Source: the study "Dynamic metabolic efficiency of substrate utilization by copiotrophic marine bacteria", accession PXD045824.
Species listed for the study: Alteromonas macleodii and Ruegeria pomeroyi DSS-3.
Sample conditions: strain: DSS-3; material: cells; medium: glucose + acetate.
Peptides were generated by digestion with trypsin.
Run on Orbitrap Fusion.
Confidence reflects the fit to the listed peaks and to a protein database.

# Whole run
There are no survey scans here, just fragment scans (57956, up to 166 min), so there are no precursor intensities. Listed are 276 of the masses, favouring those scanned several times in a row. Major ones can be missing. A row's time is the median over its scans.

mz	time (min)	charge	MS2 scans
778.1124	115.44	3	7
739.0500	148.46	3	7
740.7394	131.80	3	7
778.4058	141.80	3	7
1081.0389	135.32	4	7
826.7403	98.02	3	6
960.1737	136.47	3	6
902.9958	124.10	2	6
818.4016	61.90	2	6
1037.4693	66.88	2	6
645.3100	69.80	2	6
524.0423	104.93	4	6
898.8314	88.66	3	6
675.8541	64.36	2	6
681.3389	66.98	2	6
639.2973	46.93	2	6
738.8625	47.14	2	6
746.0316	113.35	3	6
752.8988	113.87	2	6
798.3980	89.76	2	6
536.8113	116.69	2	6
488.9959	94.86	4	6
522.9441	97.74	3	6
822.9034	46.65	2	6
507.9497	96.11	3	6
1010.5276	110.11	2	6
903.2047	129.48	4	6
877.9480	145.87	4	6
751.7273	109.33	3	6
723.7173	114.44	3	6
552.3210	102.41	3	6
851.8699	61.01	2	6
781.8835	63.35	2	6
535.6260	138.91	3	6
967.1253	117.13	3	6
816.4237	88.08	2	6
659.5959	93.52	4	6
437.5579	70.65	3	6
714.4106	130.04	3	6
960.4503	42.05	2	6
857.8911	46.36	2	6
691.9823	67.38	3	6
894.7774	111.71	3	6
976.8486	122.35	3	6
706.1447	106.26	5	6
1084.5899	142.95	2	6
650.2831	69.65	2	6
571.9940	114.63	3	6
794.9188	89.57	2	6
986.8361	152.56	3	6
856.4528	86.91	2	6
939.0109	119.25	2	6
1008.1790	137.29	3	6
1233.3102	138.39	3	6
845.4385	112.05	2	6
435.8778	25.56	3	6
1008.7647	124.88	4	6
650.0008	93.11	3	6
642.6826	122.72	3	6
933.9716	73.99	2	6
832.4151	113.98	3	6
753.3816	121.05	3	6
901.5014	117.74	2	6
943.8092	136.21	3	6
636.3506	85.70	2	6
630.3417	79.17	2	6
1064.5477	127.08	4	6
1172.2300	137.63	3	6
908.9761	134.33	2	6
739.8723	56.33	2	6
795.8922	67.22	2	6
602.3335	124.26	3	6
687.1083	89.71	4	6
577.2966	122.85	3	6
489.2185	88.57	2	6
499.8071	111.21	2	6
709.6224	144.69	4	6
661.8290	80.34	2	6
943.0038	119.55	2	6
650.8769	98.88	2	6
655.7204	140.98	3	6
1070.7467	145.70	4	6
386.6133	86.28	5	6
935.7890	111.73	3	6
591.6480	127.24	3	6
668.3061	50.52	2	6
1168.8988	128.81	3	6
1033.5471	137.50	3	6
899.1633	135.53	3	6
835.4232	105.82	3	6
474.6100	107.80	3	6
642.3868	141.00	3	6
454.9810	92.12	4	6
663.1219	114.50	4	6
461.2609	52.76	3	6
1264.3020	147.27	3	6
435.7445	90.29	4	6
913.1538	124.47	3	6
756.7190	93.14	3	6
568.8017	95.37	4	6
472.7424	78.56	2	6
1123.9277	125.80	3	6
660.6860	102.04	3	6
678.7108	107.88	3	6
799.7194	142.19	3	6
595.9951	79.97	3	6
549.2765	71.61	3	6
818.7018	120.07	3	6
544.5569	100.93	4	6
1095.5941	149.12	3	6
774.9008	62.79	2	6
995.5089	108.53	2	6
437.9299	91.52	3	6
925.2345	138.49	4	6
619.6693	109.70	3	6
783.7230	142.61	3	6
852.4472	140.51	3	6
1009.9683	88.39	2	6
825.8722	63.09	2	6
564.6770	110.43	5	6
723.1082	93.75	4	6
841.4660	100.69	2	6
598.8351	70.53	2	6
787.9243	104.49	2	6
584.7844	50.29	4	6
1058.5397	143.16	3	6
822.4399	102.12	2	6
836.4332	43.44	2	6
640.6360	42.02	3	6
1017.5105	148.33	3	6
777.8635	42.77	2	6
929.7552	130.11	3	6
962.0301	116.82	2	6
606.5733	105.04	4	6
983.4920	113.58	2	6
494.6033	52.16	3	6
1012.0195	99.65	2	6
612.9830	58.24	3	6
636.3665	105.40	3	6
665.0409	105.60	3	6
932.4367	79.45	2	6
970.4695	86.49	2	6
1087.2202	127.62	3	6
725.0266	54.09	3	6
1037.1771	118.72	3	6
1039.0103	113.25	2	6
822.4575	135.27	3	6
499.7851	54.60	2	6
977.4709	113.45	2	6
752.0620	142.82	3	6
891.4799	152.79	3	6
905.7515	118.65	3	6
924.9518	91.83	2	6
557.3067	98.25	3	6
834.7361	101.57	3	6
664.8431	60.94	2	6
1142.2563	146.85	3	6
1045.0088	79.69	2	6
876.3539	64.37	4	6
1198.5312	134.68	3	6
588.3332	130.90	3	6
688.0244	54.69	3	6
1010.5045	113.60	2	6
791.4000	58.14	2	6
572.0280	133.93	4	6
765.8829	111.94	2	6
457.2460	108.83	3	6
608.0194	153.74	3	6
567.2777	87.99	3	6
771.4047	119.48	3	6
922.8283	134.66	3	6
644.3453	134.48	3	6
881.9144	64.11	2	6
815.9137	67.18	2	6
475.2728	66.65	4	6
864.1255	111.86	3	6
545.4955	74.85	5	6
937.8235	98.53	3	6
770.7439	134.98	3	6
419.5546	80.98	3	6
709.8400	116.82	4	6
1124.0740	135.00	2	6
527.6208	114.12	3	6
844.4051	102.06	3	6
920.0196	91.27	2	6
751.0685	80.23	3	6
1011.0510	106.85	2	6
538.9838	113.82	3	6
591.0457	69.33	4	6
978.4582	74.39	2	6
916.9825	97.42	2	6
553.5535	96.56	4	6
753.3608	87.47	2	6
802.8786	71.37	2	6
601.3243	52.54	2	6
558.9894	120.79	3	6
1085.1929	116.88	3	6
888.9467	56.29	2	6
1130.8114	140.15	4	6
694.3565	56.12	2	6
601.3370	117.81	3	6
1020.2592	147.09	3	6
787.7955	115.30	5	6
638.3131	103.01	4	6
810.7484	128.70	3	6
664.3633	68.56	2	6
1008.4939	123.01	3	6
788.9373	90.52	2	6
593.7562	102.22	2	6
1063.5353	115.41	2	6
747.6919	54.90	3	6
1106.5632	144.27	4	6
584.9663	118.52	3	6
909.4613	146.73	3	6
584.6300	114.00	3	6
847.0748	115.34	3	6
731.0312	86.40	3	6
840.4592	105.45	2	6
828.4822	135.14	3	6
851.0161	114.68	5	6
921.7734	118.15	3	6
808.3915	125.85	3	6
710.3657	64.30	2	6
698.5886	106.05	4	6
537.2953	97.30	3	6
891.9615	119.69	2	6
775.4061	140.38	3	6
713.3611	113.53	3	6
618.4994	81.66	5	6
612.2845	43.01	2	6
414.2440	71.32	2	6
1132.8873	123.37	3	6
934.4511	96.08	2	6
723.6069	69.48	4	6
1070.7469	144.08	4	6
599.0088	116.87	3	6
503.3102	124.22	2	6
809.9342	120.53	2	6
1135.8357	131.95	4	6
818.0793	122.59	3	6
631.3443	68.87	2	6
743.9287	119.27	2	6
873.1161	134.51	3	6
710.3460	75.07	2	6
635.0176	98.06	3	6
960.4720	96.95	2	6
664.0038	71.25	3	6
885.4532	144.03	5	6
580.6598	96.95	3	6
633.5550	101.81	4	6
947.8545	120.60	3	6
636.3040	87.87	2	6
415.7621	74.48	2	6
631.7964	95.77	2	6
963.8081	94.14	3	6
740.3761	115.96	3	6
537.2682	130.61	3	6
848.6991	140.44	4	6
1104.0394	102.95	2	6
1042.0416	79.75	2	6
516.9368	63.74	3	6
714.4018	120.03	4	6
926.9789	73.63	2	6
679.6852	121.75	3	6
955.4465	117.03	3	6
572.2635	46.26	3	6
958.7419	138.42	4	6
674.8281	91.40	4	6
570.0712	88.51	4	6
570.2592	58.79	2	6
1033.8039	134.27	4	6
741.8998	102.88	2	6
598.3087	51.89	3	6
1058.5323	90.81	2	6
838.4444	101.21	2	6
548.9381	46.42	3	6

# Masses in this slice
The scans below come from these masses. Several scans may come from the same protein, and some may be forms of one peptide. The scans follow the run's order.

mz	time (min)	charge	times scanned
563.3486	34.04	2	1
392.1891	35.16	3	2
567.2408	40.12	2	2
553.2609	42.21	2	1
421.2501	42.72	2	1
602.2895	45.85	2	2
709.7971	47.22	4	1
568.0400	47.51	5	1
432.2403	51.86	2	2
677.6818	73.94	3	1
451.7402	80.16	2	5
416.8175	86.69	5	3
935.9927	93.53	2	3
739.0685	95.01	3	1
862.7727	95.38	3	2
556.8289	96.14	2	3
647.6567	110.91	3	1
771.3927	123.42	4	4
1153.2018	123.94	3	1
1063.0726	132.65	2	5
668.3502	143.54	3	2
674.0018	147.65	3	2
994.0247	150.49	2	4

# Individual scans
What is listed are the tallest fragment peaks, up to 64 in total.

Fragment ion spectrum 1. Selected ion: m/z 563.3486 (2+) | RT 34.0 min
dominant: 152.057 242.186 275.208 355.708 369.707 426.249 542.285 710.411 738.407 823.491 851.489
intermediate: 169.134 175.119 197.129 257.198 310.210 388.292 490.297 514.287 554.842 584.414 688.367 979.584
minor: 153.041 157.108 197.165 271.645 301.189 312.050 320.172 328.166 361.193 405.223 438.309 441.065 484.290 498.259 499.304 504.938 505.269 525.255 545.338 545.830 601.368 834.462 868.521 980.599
Ions assigned: 275.208 y(2) +KK, 388.292 y(3) +L, 584.414 y(5) +PV, 405.223 b(3) +RFT, 542.285 b(4) +H, 271.645 b(4)++, 320.172 b(5)++ +P, 738.407 b(6) +V, 369.707 b(6)++, 851.489 b(7) +L, 426.249 b(7)++, 979.584 b(8) +K, 490.297 b(8)++, 257.198 y(2)-H2O, 525.255 b(4)-NH3, 361.193 b(6)-NH3++, 834.462 b(7)-NH3, 514.287 a(4), 710.411 a(6), 823.491 a(7), 169.134 PV-CO internal, 197.129 PV internal, 242.186 LK internal, 310.210 PVL internal, 438.309 PVLK internal
Candidates: {"RFTHPVLKK": 0.99}

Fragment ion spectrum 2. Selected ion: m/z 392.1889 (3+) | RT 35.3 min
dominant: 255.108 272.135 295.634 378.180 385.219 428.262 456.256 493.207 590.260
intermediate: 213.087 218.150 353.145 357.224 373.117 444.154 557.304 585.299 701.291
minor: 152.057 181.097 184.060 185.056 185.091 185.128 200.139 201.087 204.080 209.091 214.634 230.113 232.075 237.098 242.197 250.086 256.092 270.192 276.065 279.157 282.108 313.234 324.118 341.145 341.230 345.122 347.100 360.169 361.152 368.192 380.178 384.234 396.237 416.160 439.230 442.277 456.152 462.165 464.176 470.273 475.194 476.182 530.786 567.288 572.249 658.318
Ions assigned: 218.150 y(2) +AK, 378.180 y(3) +C(+57.02), 493.207 y(4) +D, 590.260 y(5) +P, 295.634 y(5)++, 272.135 b(2) +DR, 385.219 b(3) +L, 456.256 b(4) +A, 585.299 b(5) +E, 200.139 y(2)-H2O, 360.169 y(3)-H2O, 361.152 y(3)-NH3, 475.194 y(4)-H2O, 476.182 y(4)-NH3, 572.249 y(5)-H2O, 701.291 y(6)-H2O, 255.108 b(2)-NH3, 368.192 b(3)-NH3, 439.230 b(4)-NH3, 567.288 b(5)-H2O, 357.224 a(3), 428.262 a(4), 557.304 a(5), 185.091 PD-CO internal, 185.128 LA internal, 201.087 AE internal, 204.080 C(+57.02)A-CO internal, 213.087 PD internal, 232.075 C(+57.02)A internal, 242.197 RL-CO internal, 270.192 RL internal, 276.065 DC(+57.02) internal, 341.230 RLA internal, 347.100 DC(+57.02)A internal, 373.117 PDC(+57.02) internal, 444.154 PDC(+57.02)A internal, 470.273 RLAE internal
Candidates: {"DRLAEPDC(+57.02)AK": 0.99}

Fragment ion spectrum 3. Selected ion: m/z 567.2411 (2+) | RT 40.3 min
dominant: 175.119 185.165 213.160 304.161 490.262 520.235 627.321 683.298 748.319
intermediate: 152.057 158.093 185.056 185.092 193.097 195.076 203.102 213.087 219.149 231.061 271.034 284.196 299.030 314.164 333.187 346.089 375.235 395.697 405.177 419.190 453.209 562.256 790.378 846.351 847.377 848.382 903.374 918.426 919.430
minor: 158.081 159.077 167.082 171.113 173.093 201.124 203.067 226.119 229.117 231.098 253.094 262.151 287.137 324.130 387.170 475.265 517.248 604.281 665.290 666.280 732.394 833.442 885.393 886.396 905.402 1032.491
Ions assigned: 175.119 y(1) +R, 304.161 y(2) +E, 419.190 y(3) +D, 520.235 y(4) +T, 683.298 y(5) +Y, 903.374 y(7) +GY, 231.098 b(2) +ET, 158.093 y(1)-NH3, 287.137 y(2)-NH3, 665.290 y(5)-H2O, 213.087 b(2)-H2O, 203.102 a(2)
Candidates: {"ETGYYTDER": 0.99}
Looks chimeric with: IVAVGEGGDASR, charge 2, m/z 565.79; its peaks: 213.160 b(2), 262.151 y(2), 284.196 b(3), 333.187 y(3), 562.256 y(6), 748.319 y(8), 918.426 y(10)

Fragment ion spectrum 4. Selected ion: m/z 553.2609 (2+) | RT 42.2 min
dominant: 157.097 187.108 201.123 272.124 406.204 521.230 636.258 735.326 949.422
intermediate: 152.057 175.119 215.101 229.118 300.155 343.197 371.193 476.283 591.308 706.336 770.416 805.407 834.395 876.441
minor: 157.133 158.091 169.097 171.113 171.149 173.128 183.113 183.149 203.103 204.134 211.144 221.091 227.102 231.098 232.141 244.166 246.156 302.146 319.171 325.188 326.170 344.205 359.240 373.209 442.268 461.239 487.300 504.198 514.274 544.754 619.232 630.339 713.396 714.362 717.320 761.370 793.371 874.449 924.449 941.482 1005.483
Ions assigned: 175.119 y(1) +R, 232.141 y(2) +G, 319.171 y(3) +S, 406.204 y(4) +S, 521.230 y(5) +D, 636.258 y(6) +D, 735.326 y(7) +V, 834.395 y(8) +V, 949.422 y(9) +D, 157.097 b(2) +GV, 272.124 b(3) +D, 371.193 b(4) +V, 158.091 y(1)-NH3, 302.146 y(3)-NH3, 619.232 y(6)-NH3, 717.320 y(7)-H2O, 343.197 a(4), 187.108 VD-CO internal, 215.101 VD internal
Candidates: {"GVDVVDDSSGR": 0.99}
Looks chimeric with: VEAVDDTTVR, charge 2, m/z 552.78; its peaks: 229.118 b(2), 300.155 b(3), 476.283 y(4), 591.308 y(5), 706.336 y(6), 805.407 y(7), 876.441 y(8), 1005.483 y(9)

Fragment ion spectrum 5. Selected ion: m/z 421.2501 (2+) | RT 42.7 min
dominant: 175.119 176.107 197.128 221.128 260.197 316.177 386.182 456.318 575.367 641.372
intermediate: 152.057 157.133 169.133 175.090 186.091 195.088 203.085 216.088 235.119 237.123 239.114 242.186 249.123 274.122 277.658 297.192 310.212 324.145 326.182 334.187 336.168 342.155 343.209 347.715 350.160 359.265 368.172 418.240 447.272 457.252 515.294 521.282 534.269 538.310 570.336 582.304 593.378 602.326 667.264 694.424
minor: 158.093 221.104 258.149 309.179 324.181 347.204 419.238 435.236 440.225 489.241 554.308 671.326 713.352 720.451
Ions assigned: 260.197 y(2) +LK, 359.265 y(3) +V, 456.318 y(4) +P, 593.378 y(5) +H, 297.192 y(5)++, 694.424 y(6) +T, 347.715 y(6)++, 249.123 b(2) +FT, 386.182 b(3) +H, 582.304 b(5) +PV, 242.186 y(2)-H2O, 368.172 b(3)-H2O, 221.128 a(2), 554.308 a(5), 310.212 PVL internal, 334.187 HPV internal, 336.168 THP internal, 435.236 THPV internal, 447.272 HPVL internal
Candidates: {"FTHPVLK": 0.99}
Looks chimeric with: AMALNPAR, charge 2, m/z 422.23; its peaks: 175.119 y(1), 203.085 b(2), 274.122 b(3), 343.209 y(3), 457.252 y(4), 570.336 y(5), 641.372 y(6)

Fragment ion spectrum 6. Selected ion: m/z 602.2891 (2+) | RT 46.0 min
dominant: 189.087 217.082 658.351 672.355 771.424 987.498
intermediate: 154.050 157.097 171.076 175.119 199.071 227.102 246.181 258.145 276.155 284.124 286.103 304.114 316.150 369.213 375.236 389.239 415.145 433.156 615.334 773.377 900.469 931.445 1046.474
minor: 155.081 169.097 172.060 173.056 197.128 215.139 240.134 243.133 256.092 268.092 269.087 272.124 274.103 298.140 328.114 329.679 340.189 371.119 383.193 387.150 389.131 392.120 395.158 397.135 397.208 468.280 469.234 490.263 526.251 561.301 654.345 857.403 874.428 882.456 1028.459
Ions assigned: 276.155 y(2) +EK, 389.239 y(3) +I, 615.334 y(5) +PE, 672.355 y(6) +G, 771.424 y(7) +V, 900.469 y(8) +E, 987.498 y(9) +S, 217.082 b(2) +SE, 304.114 b(3) +S, 433.156 b(4) +E, 258.145 y(2)-H2O, 654.345 y(6)-H2O, 882.456 y(8)-H2O, 199.071 b(2)-H2O, 286.103 b(3)-H2O, 415.145 b(4)-H2O, 189.087 a(2), 155.081 GP internal, 157.097 VG internal, 215.139 EI-CO internal, 227.102 PE internal, 243.133 EI internal, 284.124 GPE internal, 298.140 SEV-H2O internal, 316.150 SEV internal, 340.189 PEI internal, 383.193 EVGP internal, 397.208 GPEI internal
Candidates: {"SESEVGPEIEK": 0.99}

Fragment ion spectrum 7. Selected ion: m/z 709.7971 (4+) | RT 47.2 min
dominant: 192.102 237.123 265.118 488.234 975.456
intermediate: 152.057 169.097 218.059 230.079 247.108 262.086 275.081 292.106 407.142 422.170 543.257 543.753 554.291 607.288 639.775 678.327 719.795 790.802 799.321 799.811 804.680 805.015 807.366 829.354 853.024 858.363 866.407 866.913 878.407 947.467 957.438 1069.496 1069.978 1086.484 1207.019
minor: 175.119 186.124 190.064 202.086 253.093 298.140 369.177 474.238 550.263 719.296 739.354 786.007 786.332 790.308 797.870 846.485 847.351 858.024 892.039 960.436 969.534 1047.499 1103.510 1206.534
Ions assigned: 422.170 y(3) +C(+57.02)DK, 550.263 y(4) +K, 607.288 y(5) +G, 678.327 y(6) +A, 807.366 y(7) +E, 878.407 y(8) +A, 975.456 y(9) +P, 488.234 y(9)++, 1103.510 y(10) +Q, 797.870 y(14)++, 866.407 y(15)++ +H, 1069.496 y(19)++, 1206.534 y(22)++ +GGC(+57.02), 804.680 y(22)+++, 858.024 y(23)+++ +C(+57.02), 265.118 b(2) +YT, 957.438 y(9)-H2O, 1086.484 y(10)-NH3, 543.257 y(10)-H2O++, 543.753 y(10)-NH3++, 247.108 b(2)-H2O, 407.142 b(3)-H2O, 237.123 a(2), 169.097 PA internal, 186.124 GK internal, 190.064 C(+57.02)G-CO internal, 218.059 C(+57.02)G internal, 253.093 HD internal, 262.086 TC(+57.02) internal, 275.081 C(+57.02)GG internal, 298.140 PAE internal, 369.177 PAEA internal, 554.291 PAEAGK internal, 805.015 y(22)+++ 13C, 858.363 y(23)+++ 13C, 866.913 y(15)++ 13C
Candidates: {"YTC(+57.02)GGC(+57.02)GEGYHDTFKQPAEAGKC(+57.02)DK": 0.99}

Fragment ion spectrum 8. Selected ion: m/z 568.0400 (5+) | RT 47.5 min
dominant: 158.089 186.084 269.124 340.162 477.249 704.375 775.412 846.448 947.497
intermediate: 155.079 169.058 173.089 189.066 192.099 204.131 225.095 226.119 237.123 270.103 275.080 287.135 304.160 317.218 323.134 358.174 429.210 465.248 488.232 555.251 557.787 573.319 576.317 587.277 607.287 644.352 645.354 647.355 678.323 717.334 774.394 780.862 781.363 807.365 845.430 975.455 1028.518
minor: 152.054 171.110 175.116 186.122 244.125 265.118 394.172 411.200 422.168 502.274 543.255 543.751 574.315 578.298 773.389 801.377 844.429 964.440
The same neutral mass as scan 7, in a different charge state and at about the same time. Recurring here: scan 7's b(2), y(3), y(5), y(6), y(7), y(9) and y(9)++.
Ions assigned: 422.168 y(3) +C(+57.02)DK, 607.287 y(5) +GK, 678.323 y(6) +A, 807.365 y(7) +E, 975.455 y(9) +PA, 488.232 y(9)++, 265.118 b(2) +YT, 543.255 y(10)-H2O++, 543.751 y(10)-NH3++, 237.123 a(2)
Candidates: {"YTC(+57.02)GGC(+57.02)GEGYHDTFKQPAEAGKC(+57.02)DK": 0.90}
Looks chimeric with: NATAAGAVC(+57.02)LGK, charge 2, m/z 566.79; its peaks: 287.135 b(3), 317.218 y(3), 358.174 b(4), 429.210 b(5), 477.249 y(4), 576.317 y(5), 647.355 y(6), 704.375 y(7), 775.412 y(8), 846.448 y(9), 947.497 y(10)

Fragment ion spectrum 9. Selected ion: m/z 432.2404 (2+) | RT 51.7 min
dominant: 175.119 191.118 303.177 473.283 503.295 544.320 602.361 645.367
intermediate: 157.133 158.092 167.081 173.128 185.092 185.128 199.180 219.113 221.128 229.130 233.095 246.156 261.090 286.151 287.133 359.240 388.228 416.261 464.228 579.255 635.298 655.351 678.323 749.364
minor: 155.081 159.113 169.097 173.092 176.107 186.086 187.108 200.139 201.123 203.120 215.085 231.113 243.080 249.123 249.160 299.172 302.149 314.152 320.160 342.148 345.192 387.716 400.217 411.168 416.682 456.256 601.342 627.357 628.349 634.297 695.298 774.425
Ions assigned: 175.119 y(1) +R, 246.156 y(2) +A, 359.240 y(3) +I, 473.283 y(4) +N, 544.320 y(5) +A, 645.367 y(6) +T, 219.113 b(2) +AF, 320.160 b(3) +T, 158.092 y(1)-NH3, 229.130 y(2)-NH3, 456.256 y(4)-NH3, 627.357 y(6)-H2O, 774.425 y(7)-H2O, 387.716 y(7)-H2O++, 302.149 b(3)-H2O, 191.118 a(2), 155.081 TA-H2O internal, 157.133 IA-CO internal, 173.092 TA internal, 185.128 IA internal, 186.086 AN internal, 221.128 FT-CO internal, 231.113 FT-H2O internal, 249.123 FT internal, 287.133 TAN internal, 299.172 ANI internal, 400.217 TANI internal
Candidates: {"AFTANIAR": 0.99}
Looks chimeric with: EMVSIGAR, charge 2, m/z 431.73; its peaks: 261.090 b(2), 303.177 y(3), 416.261 y(4), 503.295 y(5), 602.361 y(6)

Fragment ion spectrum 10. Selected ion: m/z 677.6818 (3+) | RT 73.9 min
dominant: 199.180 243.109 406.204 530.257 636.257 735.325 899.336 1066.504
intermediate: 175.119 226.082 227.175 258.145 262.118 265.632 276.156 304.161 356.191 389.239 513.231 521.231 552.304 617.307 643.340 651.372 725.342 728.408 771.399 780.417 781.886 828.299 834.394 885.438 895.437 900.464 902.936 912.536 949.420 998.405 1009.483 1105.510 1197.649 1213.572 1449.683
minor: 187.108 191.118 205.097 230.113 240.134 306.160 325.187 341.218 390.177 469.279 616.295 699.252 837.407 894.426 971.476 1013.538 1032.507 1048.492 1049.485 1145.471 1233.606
Against scan 4, this peptide measures about 925.52 Da heavier. Shared peaks include that scan's y(1), y(4), y(5), y(6), y(7), y(8) and y(9). Shifted by that mass: that scan's b(3) to 1197.649 (b(11) here).
Ions assigned: 175.119 y(1) +R, 406.204 y(4) +SSG, 521.231 y(5) +D, 636.257 y(6) +D, 735.325 y(7) +V, 834.394 y(8) +V, 949.420 y(9) +D, 1048.492 y(10) +V, 1105.510 y(11) +G, 1233.606 y(12) +K, 617.307 y(12)++, 1449.683 y(14) +SE, 725.342 y(14)++, 781.886 y(15)++ +L, 902.936 y(17)++ +NQ, 227.175 b(2) +II, 341.218 b(3) +N, 469.279 b(4) +Q, 1197.649 b(11), 837.407 y(16)-NH3++, 894.426 y(17)-NH3++, 780.417 b(7)-H2O, 199.180 a(2), 240.134 EK-H2O internal, 243.109 NQ internal, 258.145 EK internal, 356.191 INQ internal
Candidates: {"IINQLSEKGVDVVDDSSGR": 0.99}
Looks chimeric with: TDETHDEAVFNQIPEER, charge 3, m/z 677.31; its peaks: 304.161 y(2), 530.257 y(4), 643.340 y(5), 771.399 y(6), 828.299 b(7), 885.438 y(7), 899.336 b(8), 998.405 b(9), 1032.507 y(8), 1145.471 b(10)

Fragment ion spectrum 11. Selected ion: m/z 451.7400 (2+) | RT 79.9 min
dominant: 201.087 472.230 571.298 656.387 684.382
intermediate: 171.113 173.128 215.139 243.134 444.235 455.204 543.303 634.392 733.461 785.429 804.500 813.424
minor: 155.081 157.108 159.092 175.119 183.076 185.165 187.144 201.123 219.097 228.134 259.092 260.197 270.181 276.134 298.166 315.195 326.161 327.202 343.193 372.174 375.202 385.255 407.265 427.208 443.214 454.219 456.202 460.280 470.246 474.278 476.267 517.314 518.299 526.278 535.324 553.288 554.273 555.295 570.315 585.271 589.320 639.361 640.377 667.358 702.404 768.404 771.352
Ions assigned: 219.097 y(2) +EA, 472.230 b(3) +RWE, 571.298 b(4) +V, 684.382 b(5) +L, 813.424 b(6) +E, 201.087 y(2)-H2O, 326.161 b(2)-NH3, 454.219 b(3)-H2O, 455.204 b(3)-NH3, 553.288 b(4)-H2O, 554.273 b(4)-NH3, 667.358 b(5)-NH3, 315.195 a(2), 444.235 a(3), 543.303 a(4), 656.387 a(5), 785.429 a(6), 215.139 LE-CO internal, 243.134 LE internal, 159.092 immonium W
Candidates: {"RWEVLEA": 0.99}

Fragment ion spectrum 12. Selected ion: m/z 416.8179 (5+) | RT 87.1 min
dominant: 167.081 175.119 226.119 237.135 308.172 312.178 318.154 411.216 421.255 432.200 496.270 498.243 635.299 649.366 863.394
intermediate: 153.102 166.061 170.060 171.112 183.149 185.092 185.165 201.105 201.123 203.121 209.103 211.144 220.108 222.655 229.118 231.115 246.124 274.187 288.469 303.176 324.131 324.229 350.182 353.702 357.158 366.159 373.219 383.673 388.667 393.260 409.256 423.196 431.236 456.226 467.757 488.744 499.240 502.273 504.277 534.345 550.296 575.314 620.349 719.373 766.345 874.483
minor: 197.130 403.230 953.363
Ions assigned: 175.119 y(1) +R, 312.178 y(2) +H, 498.243 y(4) +GE, 635.299 y(5) +H, 318.154 y(5)++, 766.345 y(6) +M, 383.673 y(6)++, 863.394 y(7) +P, 432.200 y(7)++, 288.469 y(7)+++, 488.744 y(8)++ +I, 237.135 b(2) +VH, 308.172 b(3) +A, 421.255 b(4) +L, 534.345 b(5) +I, 649.366 b(6) +D, 874.483 b(8) +PQ, 423.196 y(7)-H2O++, 393.260 a(4), 183.149 IP-CO internal, 201.123 ID-CO internal, 203.121 MV-CO internal, 209.103 HA internal, 211.144 IP internal, 226.119 PQ internal, 229.118 ID internal, 231.115 MV internal, 324.131 HGE internal, 357.158 PQM internal, 366.159 PMH internal, 456.226 PQMV internal
Candidates: {"VHALIDPQMVIPMHGEHR": 0.99}

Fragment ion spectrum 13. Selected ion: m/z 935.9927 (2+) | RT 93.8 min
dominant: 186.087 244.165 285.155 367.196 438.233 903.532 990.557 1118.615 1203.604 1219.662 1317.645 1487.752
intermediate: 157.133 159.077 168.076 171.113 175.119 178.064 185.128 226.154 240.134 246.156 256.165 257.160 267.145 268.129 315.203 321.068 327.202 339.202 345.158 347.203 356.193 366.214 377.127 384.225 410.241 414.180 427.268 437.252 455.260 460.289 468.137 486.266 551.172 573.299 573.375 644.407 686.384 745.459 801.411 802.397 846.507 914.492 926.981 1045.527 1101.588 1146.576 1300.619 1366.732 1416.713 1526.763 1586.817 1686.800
Ions assigned: 244.165 y(2) +PK, 315.203 y(3) +A, 486.266 y(5) +GN, 573.299 y(6) +S, 686.384 y(7) +L, 801.411 y(8) +D, 914.492 y(9) +L, 1045.527 y(10) +M, 1146.576 y(11) +T, 1203.604 y(12) +G, 1317.645 y(13) +N, 1416.713 y(14) +V, 1487.752 y(15) +A, 1586.817 y(16) +V, 186.087 b(2) +QG, 285.155 b(3) +V, 384.225 b(4) +V, 455.260 b(5) +A, 226.154 y(2)-H2O, 1300.619 y(13)-NH3, 168.076 b(2)-H2O, 267.145 b(3)-H2O, 268.129 b(3)-NH3, 366.214 b(4)-H2O, 367.196 b(4)-NH3, 437.252 b(5)-H2O, 438.233 b(5)-NH3, 257.160 a(3), 427.268 a(5), 926.981 prec-H2O++, 159.077 GT internal, 171.113 VA internal, 256.165 GVV internal, 327.202 GVVA internal
Candidates: {"QGVVAVNGTMLDLSGNAPK": 0.90}

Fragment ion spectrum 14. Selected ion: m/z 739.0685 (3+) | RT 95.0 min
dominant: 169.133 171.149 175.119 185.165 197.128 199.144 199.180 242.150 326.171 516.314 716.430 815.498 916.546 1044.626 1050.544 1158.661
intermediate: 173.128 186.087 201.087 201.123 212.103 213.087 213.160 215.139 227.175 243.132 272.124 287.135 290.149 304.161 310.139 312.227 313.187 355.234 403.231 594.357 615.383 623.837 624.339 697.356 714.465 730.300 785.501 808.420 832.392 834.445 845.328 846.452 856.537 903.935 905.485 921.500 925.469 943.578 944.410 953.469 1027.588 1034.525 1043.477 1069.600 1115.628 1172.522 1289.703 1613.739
Ions assigned: 175.119 y(1) +R, 304.161 y(2) +E, 403.231 y(3) +V, 516.314 y(4) +L, 615.383 y(5) +V, 716.430 y(6) +T, 815.498 y(7) +V, 916.546 y(8) +T, 227.175 b(2) +IL, 355.234 b(3) +Q, 287.135 y(2)-NH3, 594.357 b(6)-H2O, 199.180 a(2), 312.227 VLV internal
Candidates: {"ILQGTVTSDANAQTVTVLVER": 0.99}
Looks chimeric with: LQAAFAPTELEVVDDSESHR, charge 3, m/z 738.69; its peaks: 242.150 b(2), 313.187 b(3), 944.410 y(8), 1043.477 y(9), 1172.522 y(10)

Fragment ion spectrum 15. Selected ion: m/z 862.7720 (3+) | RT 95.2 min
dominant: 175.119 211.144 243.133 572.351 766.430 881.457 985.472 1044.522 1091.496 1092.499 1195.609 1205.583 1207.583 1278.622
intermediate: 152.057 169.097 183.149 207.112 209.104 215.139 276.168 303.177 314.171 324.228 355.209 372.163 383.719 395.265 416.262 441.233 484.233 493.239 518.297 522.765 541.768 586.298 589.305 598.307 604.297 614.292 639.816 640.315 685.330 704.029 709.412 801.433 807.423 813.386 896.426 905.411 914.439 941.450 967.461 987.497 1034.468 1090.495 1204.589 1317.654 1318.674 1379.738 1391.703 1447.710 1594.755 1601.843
Ions assigned: 175.119 y(1) +R, 303.177 y(2) +Q, 416.262 y(3) +L, 572.351 y(5) +GV, 709.412 y(6) +H, 355.209 y(6)++, 766.430 y(7) +G, 383.719 y(7)++, 881.457 y(8) +D, 441.233 y(8)++, 1044.522 y(9) +Y, 522.765 y(9)++, 1207.583 y(10) +Y, 604.297 y(10)++, 1278.622 y(11) +A, 639.816 y(11)++, 1391.703 y(12) +I, 1601.843 y(14) +PL, 801.433 y(14)++, 243.133 b(2) +LE, 314.171 b(3) +A, 614.292 b(5) +YH, 685.330 b(6) +A, 813.386 b(7) +Q, 914.439 b(8) +T, 985.472 b(9) +A, 493.239 b(9)++, 541.768 b(10)++ +P, 1195.609 b(11) +L, 598.307 b(11)++, 1379.738 b(13) +IA, 896.426 b(8)-H2O, 967.461 b(9)-H2O, 484.233 b(9)-H2O++, 589.305 b(11)-H2O++, 215.139 a(2), 586.298 a(5), 169.097 AP internal, 183.149 PL-CO internal, 209.104 HA internal, 211.144 PL internal, 324.228 PLI internal, 395.265 APLI internal, 640.315 y(11)++ 13C
Candidates: {"LEAYHAQTAPLIAYYDGHGVLQR": 0.99}

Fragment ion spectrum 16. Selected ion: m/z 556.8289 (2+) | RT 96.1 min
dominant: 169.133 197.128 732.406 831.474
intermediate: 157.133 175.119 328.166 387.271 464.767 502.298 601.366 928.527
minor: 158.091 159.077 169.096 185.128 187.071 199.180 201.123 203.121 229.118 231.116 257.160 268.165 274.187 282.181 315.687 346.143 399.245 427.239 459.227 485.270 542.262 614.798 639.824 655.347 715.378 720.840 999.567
Ions assigned: 175.119 y(1) +R, 274.187 y(2) +V, 387.271 y(3) +L, 502.298 y(4) +D, 601.366 y(5) +V, 732.406 y(6) +M, 831.474 y(7) +V, 928.527 y(8) +P, 464.767 y(8)++, 999.567 y(9) +A, 185.128 b(2) +LA, 282.181 b(3) +P, 158.091 y(1)-NH3, 257.160 y(2)-NH3, 485.270 y(4)-NH3, 715.378 y(6)-NH3, 157.133 a(2), 169.096 AP internal, 169.133 PV-CO internal, 197.128 PV internal, 201.123 DL-CO internal, 203.121 VM-CO internal, 229.118 DL internal, 231.116 VM internal, 268.165 APV internal, 328.166 PVM internal, 346.143 MVD internal, 427.239 PVMV internal, 459.227 MVDL internal, 542.262 PVMVD internal, 655.347 PVMVDL internal
Candidates: {"LAPVMVDLVR": 0.99}

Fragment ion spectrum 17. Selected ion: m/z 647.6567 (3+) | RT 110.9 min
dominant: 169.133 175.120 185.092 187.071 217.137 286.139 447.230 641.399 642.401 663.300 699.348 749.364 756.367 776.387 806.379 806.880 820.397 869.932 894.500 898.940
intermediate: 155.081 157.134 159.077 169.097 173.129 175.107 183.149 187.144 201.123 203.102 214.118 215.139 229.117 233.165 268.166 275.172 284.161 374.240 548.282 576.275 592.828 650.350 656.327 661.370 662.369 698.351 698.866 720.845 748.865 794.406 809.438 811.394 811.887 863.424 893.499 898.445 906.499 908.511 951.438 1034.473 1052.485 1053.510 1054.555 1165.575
Ions assigned: 175.120 y(1) +R, 447.230 y(4) +SGQ, 576.275 y(5) +E, 663.300 y(6) +S, 776.387 y(7) +L, 656.327 y(12)++, 720.845 y(13)++ +E, 756.367 y(14)++ +A, 820.397 y(15)++ +Q, 869.932 y(16)++ +V, 203.102 b(2) +TT, 951.438 b(9), 1052.485 b(10) +T, 1165.575 b(11) +L, 811.394 y(15)-H2O++, 811.887 y(15)-NH3++, 185.092 b(2)-H2O, 284.161 b(3)-H2O, 1034.473 b(10)-H2O, 175.107 a(2)
Candidates: {"TTVQAEALDTLLSESGQR plus a sodium ion in place of a proton (+21.982 Da), site not determined": 0.90}

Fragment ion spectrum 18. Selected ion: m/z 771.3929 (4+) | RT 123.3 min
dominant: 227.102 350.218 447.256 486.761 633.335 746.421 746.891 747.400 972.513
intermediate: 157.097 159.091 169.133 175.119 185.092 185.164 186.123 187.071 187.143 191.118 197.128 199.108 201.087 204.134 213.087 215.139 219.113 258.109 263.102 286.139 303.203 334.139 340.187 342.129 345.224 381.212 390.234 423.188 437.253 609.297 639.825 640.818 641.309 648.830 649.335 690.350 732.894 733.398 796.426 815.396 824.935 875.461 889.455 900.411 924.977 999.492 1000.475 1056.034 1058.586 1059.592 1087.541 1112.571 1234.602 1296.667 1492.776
Ions assigned: 204.134 y(2) +GK, 303.203 y(3) +V, 390.234 y(4) +S, 447.256 y(5) +G, 633.335 y(6) +W, 746.421 y(7) +L, 875.461 y(8) +E, 972.513 y(9) +P, 486.761 y(9)++, 1087.541 y(10) +D, 1234.602 y(11) +F, 350.218 b(3) +IVH, 437.253 b(4) +S, 609.297 b(6) +GD, 1112.571 b(10), 1296.667 b(12) +PS, 648.830 b(12)++, 1492.776 b(14) +PV, 746.891 b(14)++, 796.426 b(15)++ +V, 824.935 b(16)++ +G, 889.455 b(17)++ +E, 924.977 b(18)++ +A, 1056.034 b(20)++ +FD, 186.123 y(2)-H2O, 639.825 b(12)-H2O++, 185.164 a(2), 157.097 VG internal, 169.133 PV-CO internal, 185.092 PS internal, 187.071 GE internal, 191.118 AF-CO internal, 197.128 PV internal, 199.108 PE-CO internal, 201.087 EA internal, 213.087 DP internal, 219.113 AF internal, 227.102 PE internal, 258.109 GEA internal, 263.102 DF internal, 286.139 VGE internal, 334.139 AFD internal, 340.187 PEL internal, 342.129 DPE internal, 381.212 PSPV internal, 159.091 immonium W, 649.335 b(12)++ 13C
Candidates: {"IVHSGDFKLDPSPVVGEAFDPELWGSVGK": 0.99}

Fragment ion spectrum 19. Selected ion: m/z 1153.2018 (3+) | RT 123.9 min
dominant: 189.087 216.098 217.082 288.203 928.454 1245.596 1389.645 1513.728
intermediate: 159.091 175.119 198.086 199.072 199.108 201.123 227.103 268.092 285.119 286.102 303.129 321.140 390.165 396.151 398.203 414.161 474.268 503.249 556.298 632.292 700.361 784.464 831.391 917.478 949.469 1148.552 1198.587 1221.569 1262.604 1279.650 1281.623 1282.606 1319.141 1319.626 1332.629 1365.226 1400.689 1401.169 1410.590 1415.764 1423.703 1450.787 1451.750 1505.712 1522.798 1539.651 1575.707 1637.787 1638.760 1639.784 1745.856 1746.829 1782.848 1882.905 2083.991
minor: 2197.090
Ions assigned: 175.119 y(1) +R, 288.203 y(2) +I, 474.268 y(4) +AD, 700.361 y(6) +PE, 831.391 y(7) +M, 928.454 y(8) +P, 1148.552 y(10) +GY, 1245.596 y(11) +P, 1332.629 y(12) +S, 1389.645 y(13) +G, 1745.856 y(16) +GLW, 1262.604 y(23)++, 1319.141 y(24)++ +L, 1400.689 y(25)++ +Y, 1513.728 y(27)++ +PE, 217.082 b(2) +DT, 1575.707 b(14), 1882.905 b(17) +HGL, 199.072 b(2)-H2O, 286.102 b(3)-H2O, 414.161 b(4)-H2O, 189.087 a(2), 198.086 SQ-H2O internal, 199.108 PE-CO internal, 216.098 SQ internal, 227.103 PE internal, 390.165 PEY internal, 503.249 PEYL internal, 632.292 PEYLE internal, 159.091 immonium W
Candidates: {"DTSQPEYLEAQIAEHGLWGSPGYPMPEADIR": 0.99}

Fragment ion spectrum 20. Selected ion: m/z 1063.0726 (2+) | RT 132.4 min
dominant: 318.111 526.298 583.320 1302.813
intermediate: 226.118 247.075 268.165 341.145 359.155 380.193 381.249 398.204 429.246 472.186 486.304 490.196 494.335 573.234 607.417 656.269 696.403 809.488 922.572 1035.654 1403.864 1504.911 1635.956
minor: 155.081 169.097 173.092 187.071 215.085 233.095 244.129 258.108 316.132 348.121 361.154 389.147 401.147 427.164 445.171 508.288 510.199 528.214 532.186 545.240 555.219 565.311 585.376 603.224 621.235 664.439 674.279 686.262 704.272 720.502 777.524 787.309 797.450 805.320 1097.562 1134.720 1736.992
Ions assigned: 429.246 y(5), 526.298 y(6) +P, 583.320 y(7) +G, 696.403 y(8) +L, 809.488 y(9) +L, 922.572 y(10) +I, 1035.654 y(11) +L, 1134.720 y(12) +V, 1302.813 y(14) +PA, 1403.864 y(15) +T, 1504.911 y(16) +T, 1635.956 y(17) +M, 1736.992 y(18) +T, 247.075 b(2) +MD, 318.111 b(3) +A, 389.147 b(4) +A, 490.196 b(5) +T, 621.235 b(6) +M, 472.186 b(5)-H2O, 603.224 b(6)-H2O, 704.272 b(7)-H2O, 805.320 b(8)-H2O, 361.154 a(4), 155.081 GP internal, 169.097 PA internal, 173.092 AT internal, 187.071 DA internal, 215.085 TM-H2O internal, 226.118 PGA internal, 233.095 TM internal, 244.129 AAT internal, 258.108 DAA internal, 268.165 PAV internal, 359.155 DAAT internal, 380.193 PPGAG internal, 381.249 PAVL internal, 494.335 PAVLI internal, 607.417 PAVLIL internal
Candidates: {"MDAATMTTPAVLILLGPPGAGK": 0.99}

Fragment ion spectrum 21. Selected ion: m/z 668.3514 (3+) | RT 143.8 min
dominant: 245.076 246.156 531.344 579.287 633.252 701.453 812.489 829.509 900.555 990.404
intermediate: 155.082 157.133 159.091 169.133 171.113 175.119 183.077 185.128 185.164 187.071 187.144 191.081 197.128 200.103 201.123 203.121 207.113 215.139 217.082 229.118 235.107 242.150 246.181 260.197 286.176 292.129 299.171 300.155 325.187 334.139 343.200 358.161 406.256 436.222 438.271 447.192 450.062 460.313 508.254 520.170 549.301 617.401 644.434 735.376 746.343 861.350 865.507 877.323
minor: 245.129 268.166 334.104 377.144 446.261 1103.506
Ions assigned: 246.181 y(2) +VK, 460.313 y(4) +TI, 531.344 y(5) +A, 644.434 y(6) +L, 701.453 y(7) +G, 829.509 y(8) +Q, 900.555 y(9) +A, 229.118 b(2) +ID, 300.155 b(3) +A, 447.192 b(4) +M(+15.99), 633.252 b(6) +GE, 746.343 b(7) +I, 990.404 b(9) +DE, 1103.506 b(10) +I, 812.489 y(8)-NH3, 406.256 y(8)-H2O++, 201.123 a(2), 157.133 IA-CO internal, 171.113 GL internal, 185.128 IA internal, 187.071 DA internal, 187.144 TI-CO internal, 197.128 TI-H2O internal, 200.103 AQ internal, 215.139 TI internal, 217.082 DE-CO internal, 242.150 GLA internal, 245.076 DE internal, 268.166 LAT-H2O internal, 286.176 LAT internal, 299.171 QGL internal, 334.104 DAM(+15.99) internal, 358.161 EID internal
Candidates: {"IDAM(+15.99)GEIDEIAQGLATIVK": 0.99}

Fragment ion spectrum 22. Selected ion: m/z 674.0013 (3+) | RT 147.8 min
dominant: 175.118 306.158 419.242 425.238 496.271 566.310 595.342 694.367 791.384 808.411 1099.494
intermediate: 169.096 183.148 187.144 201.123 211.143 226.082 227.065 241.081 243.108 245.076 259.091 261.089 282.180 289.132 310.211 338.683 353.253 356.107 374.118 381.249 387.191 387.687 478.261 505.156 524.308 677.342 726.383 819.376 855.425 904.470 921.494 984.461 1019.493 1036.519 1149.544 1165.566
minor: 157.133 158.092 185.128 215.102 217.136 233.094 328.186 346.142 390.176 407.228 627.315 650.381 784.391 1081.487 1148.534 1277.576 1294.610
Ions assigned: 175.118 y(1) +R, 306.158 y(2) +M, 419.242 y(3) +L, 566.310 y(4) +F, 694.367 y(5) +Q, 808.411 y(6) +N, 921.494 y(7) +L, 1036.519 y(8) +D, 1165.566 y(9) +E, 1294.610 y(10) +E, 169.096 b(2) +AP, 282.180 b(3) +L, 381.249 b(4) +V, 496.271 b(5) +D, 595.342 b(6) +V, 726.383 b(7) +M, 855.425 b(8) +E, 984.461 b(9) +E, 1099.494 b(10) +D, 158.092 y(1)-NH3, 289.132 y(2)-NH3, 677.342 y(5)-NH3, 791.384 y(6)-NH3, 904.470 y(7)-NH3, 1019.493 y(8)-NH3, 1148.534 y(9)-NH3, 1277.576 y(10)-NH3, 478.261 b(5)-H2O, 1081.487 b(10)-H2O, 353.253 a(4), 183.148 PL-CO internal, 211.143 PL internal, 215.102 VD internal, 227.065 ED-H2O internal, 233.094 ME-CO internal, 241.081 EE-H2O internal, 243.108 NQ internal, 245.076 ED internal, 259.091 EE internal, 261.089 ME internal, 310.211 PLV internal, 328.186 LVD internal, 346.142 DVM internal, 356.107 EED-H2O internal, 374.118 EED internal, 390.176 NQF internal, 425.238 PLVD internal, 505.156 MEED internal, 524.308 PLVDV internal, 1149.544 y(9)-NH3 13C
Candidates: {"APLVDVMEEDLNQFLMR": 0.98}

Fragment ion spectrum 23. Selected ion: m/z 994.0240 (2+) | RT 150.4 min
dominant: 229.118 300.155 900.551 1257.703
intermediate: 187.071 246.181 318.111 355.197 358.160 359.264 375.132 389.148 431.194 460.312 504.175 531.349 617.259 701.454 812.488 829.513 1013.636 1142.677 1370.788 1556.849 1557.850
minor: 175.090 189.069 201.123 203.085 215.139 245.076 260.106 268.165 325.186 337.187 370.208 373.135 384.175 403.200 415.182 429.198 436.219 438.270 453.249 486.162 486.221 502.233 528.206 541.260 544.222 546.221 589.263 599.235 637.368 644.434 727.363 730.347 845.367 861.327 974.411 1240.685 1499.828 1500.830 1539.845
Relative to scan 21, this peptide measures about 16.00 Da lighter. Recurring here: scan 21's b(3), y(2), y(4), y(5), y(6), y(7), y(8) and y(9). Shifted by that mass: that scan's b(4) to 431.194, b(6) to 617.259, b(7) to 730.347, b(9) to 974.411.
Ions assigned: 246.181 y(2) +VK, 359.264 y(3) +I, 460.312 y(4) +T, 531.349 y(5) +A, 644.434 y(6) +L, 701.454 y(7) +G, 829.513 y(8) +Q, 900.551 y(9) +A, 1013.636 y(10) +I, 1142.677 y(11) +E, 1257.703 y(12) +D, 1370.788 y(13) +I, 1499.828 y(14) +E, 1556.849 y(15) +G, 229.118 b(2) +ID, 300.155 b(3) +A, 431.194 b(4) +M, 617.259 b(6) +GE, 730.347 b(7) +I, 845.367 b(8) +D, 974.411 b(9) +E, 812.488 y(8)-NH3, 1240.685 y(12)-NH3, 201.123 a(2), 403.200 a(4), 589.263 a(6), 175.090 AM-CO internal, 187.071 DA internal, 189.069 MG internal, 203.085 AM internal, 215.139 TI internal, 245.076 DE internal, 260.106 AMG internal, 318.111 DAM internal, 358.160 EID internal, 370.208 IAQG internal, 375.132 DAMG internal, 389.148 AMGE internal, 415.182 GEID internal, 429.198 DEIA internal, 1500.830 y(14) 13C, 1557.850 y(15) 13C
Candidates: {"IDAMGEIDEIAQGLATIVK": 0.99}

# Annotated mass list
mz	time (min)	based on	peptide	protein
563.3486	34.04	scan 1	RFTHPVLKK	rpsQ
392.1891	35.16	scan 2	DRLAEPDC(+57.02)AK	adk-2
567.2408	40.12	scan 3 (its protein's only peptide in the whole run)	ETGYYTDER	Transcriptional regulator, LuxR family (Q5LUP1) (rests on one peptide)
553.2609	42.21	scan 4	GVDVVDDSSGR	Metallo-beta-lactamase family protein (Q5LPT9)
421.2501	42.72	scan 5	FTHPVLK	rpsQ
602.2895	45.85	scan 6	SESEVGPEIEK	Metallo-beta-lactamase family protein (Q5LPT9)
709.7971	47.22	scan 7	YTC(+57.02)GGC(+57.02)GEGYHDTFKQPAEAGKC(+57.02)DK	adk-2
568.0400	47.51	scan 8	YTC(+57.02)GGC(+57.02)GEGYHDTFKQPAEAGKC(+57.02)DK	adk-2
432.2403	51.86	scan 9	AFTANIAR	Metallo-beta-lactamase family protein (Q5LPT9)
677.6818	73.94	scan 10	IINQLSEKGVDVVDDSSGR	Metallo-beta-lactamase family protein (Q5LPT9)
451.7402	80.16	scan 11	RWEVLEA	rpsQ
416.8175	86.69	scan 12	VHALIDPQMVIPMHGEHR	Metallo-beta-lactamase family protein (Q5LPT9)
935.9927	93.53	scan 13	QGVVAVNGTMLDLSGNAPK	Metallo-beta-lactamase family protein (Q5LPT9)
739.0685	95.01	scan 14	ILQGTVTSDANAQTVTVLVER	rpsQ
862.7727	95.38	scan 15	LEAYHAQTAPLIAYYDGHGVLQR	adk-2
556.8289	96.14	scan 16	LAPVMVDLVR	Hydrolase, alpha/beta fold family (Q5LV17)
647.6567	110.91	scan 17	TTVQAEALDTLLSESGQR with a sodium ion in place of a proton (+21.982 Da); the site is not settled	adk-2
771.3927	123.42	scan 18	IVHSGDFKLDPSPVVGEAFDPELWGSVGK	Metallo-beta-lactamase family protein (Q5LPT9)
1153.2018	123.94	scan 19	DTSQPEYLEAQIAEHGLWGSPGYPMPEADIR	Hydrolase, alpha/beta fold family (Q5LV17)
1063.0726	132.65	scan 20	MDAATMTTPAVLILLGPPGAGK	adk-2
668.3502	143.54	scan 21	IDAM(+15.99)GEIDEIAQGLATIVK	adk-2
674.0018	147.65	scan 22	APLVDVMEEDLNQFLMR	Metallo-beta-lactamase family protein (Q5LPT9)
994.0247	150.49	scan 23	IDAMGEIDEIAQGLATIVK	adk-2

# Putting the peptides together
- Scans 1, 5, 11 and 14: 4 peptides of Small ribosomal subunit protein uS17 (rpsQ, Q5LW49). These scans cover residues 5-34 and 70-76 of its 76 residues.
- Scans 2, 7, 8, 15, 17, 20, 21 and 23: 6 peptides of Adenylate kinase (adk-2, Q5LSF6). These scans cover residues 1-22, 79-88, 98-115, 137-161 and 182-223 of its 227 residues.
- Scans 4, 6, 9, 10, 12, 13, 18 and 22: 8 peptides of Metallo-beta-lactamase family protein (SPO2760, Q5LPT9). These scans cover residues 100-107, 161-189, 210-220, 346-364, 379-396, 411-429 and 497-513 of its 555 residues.
- Scans 16 and 19: 2 peptides of Hydrolase, alpha/beta fold family (SPO0885, Q5LV17). These scans cover residues 183-213 and 295-304 of its 311 residues.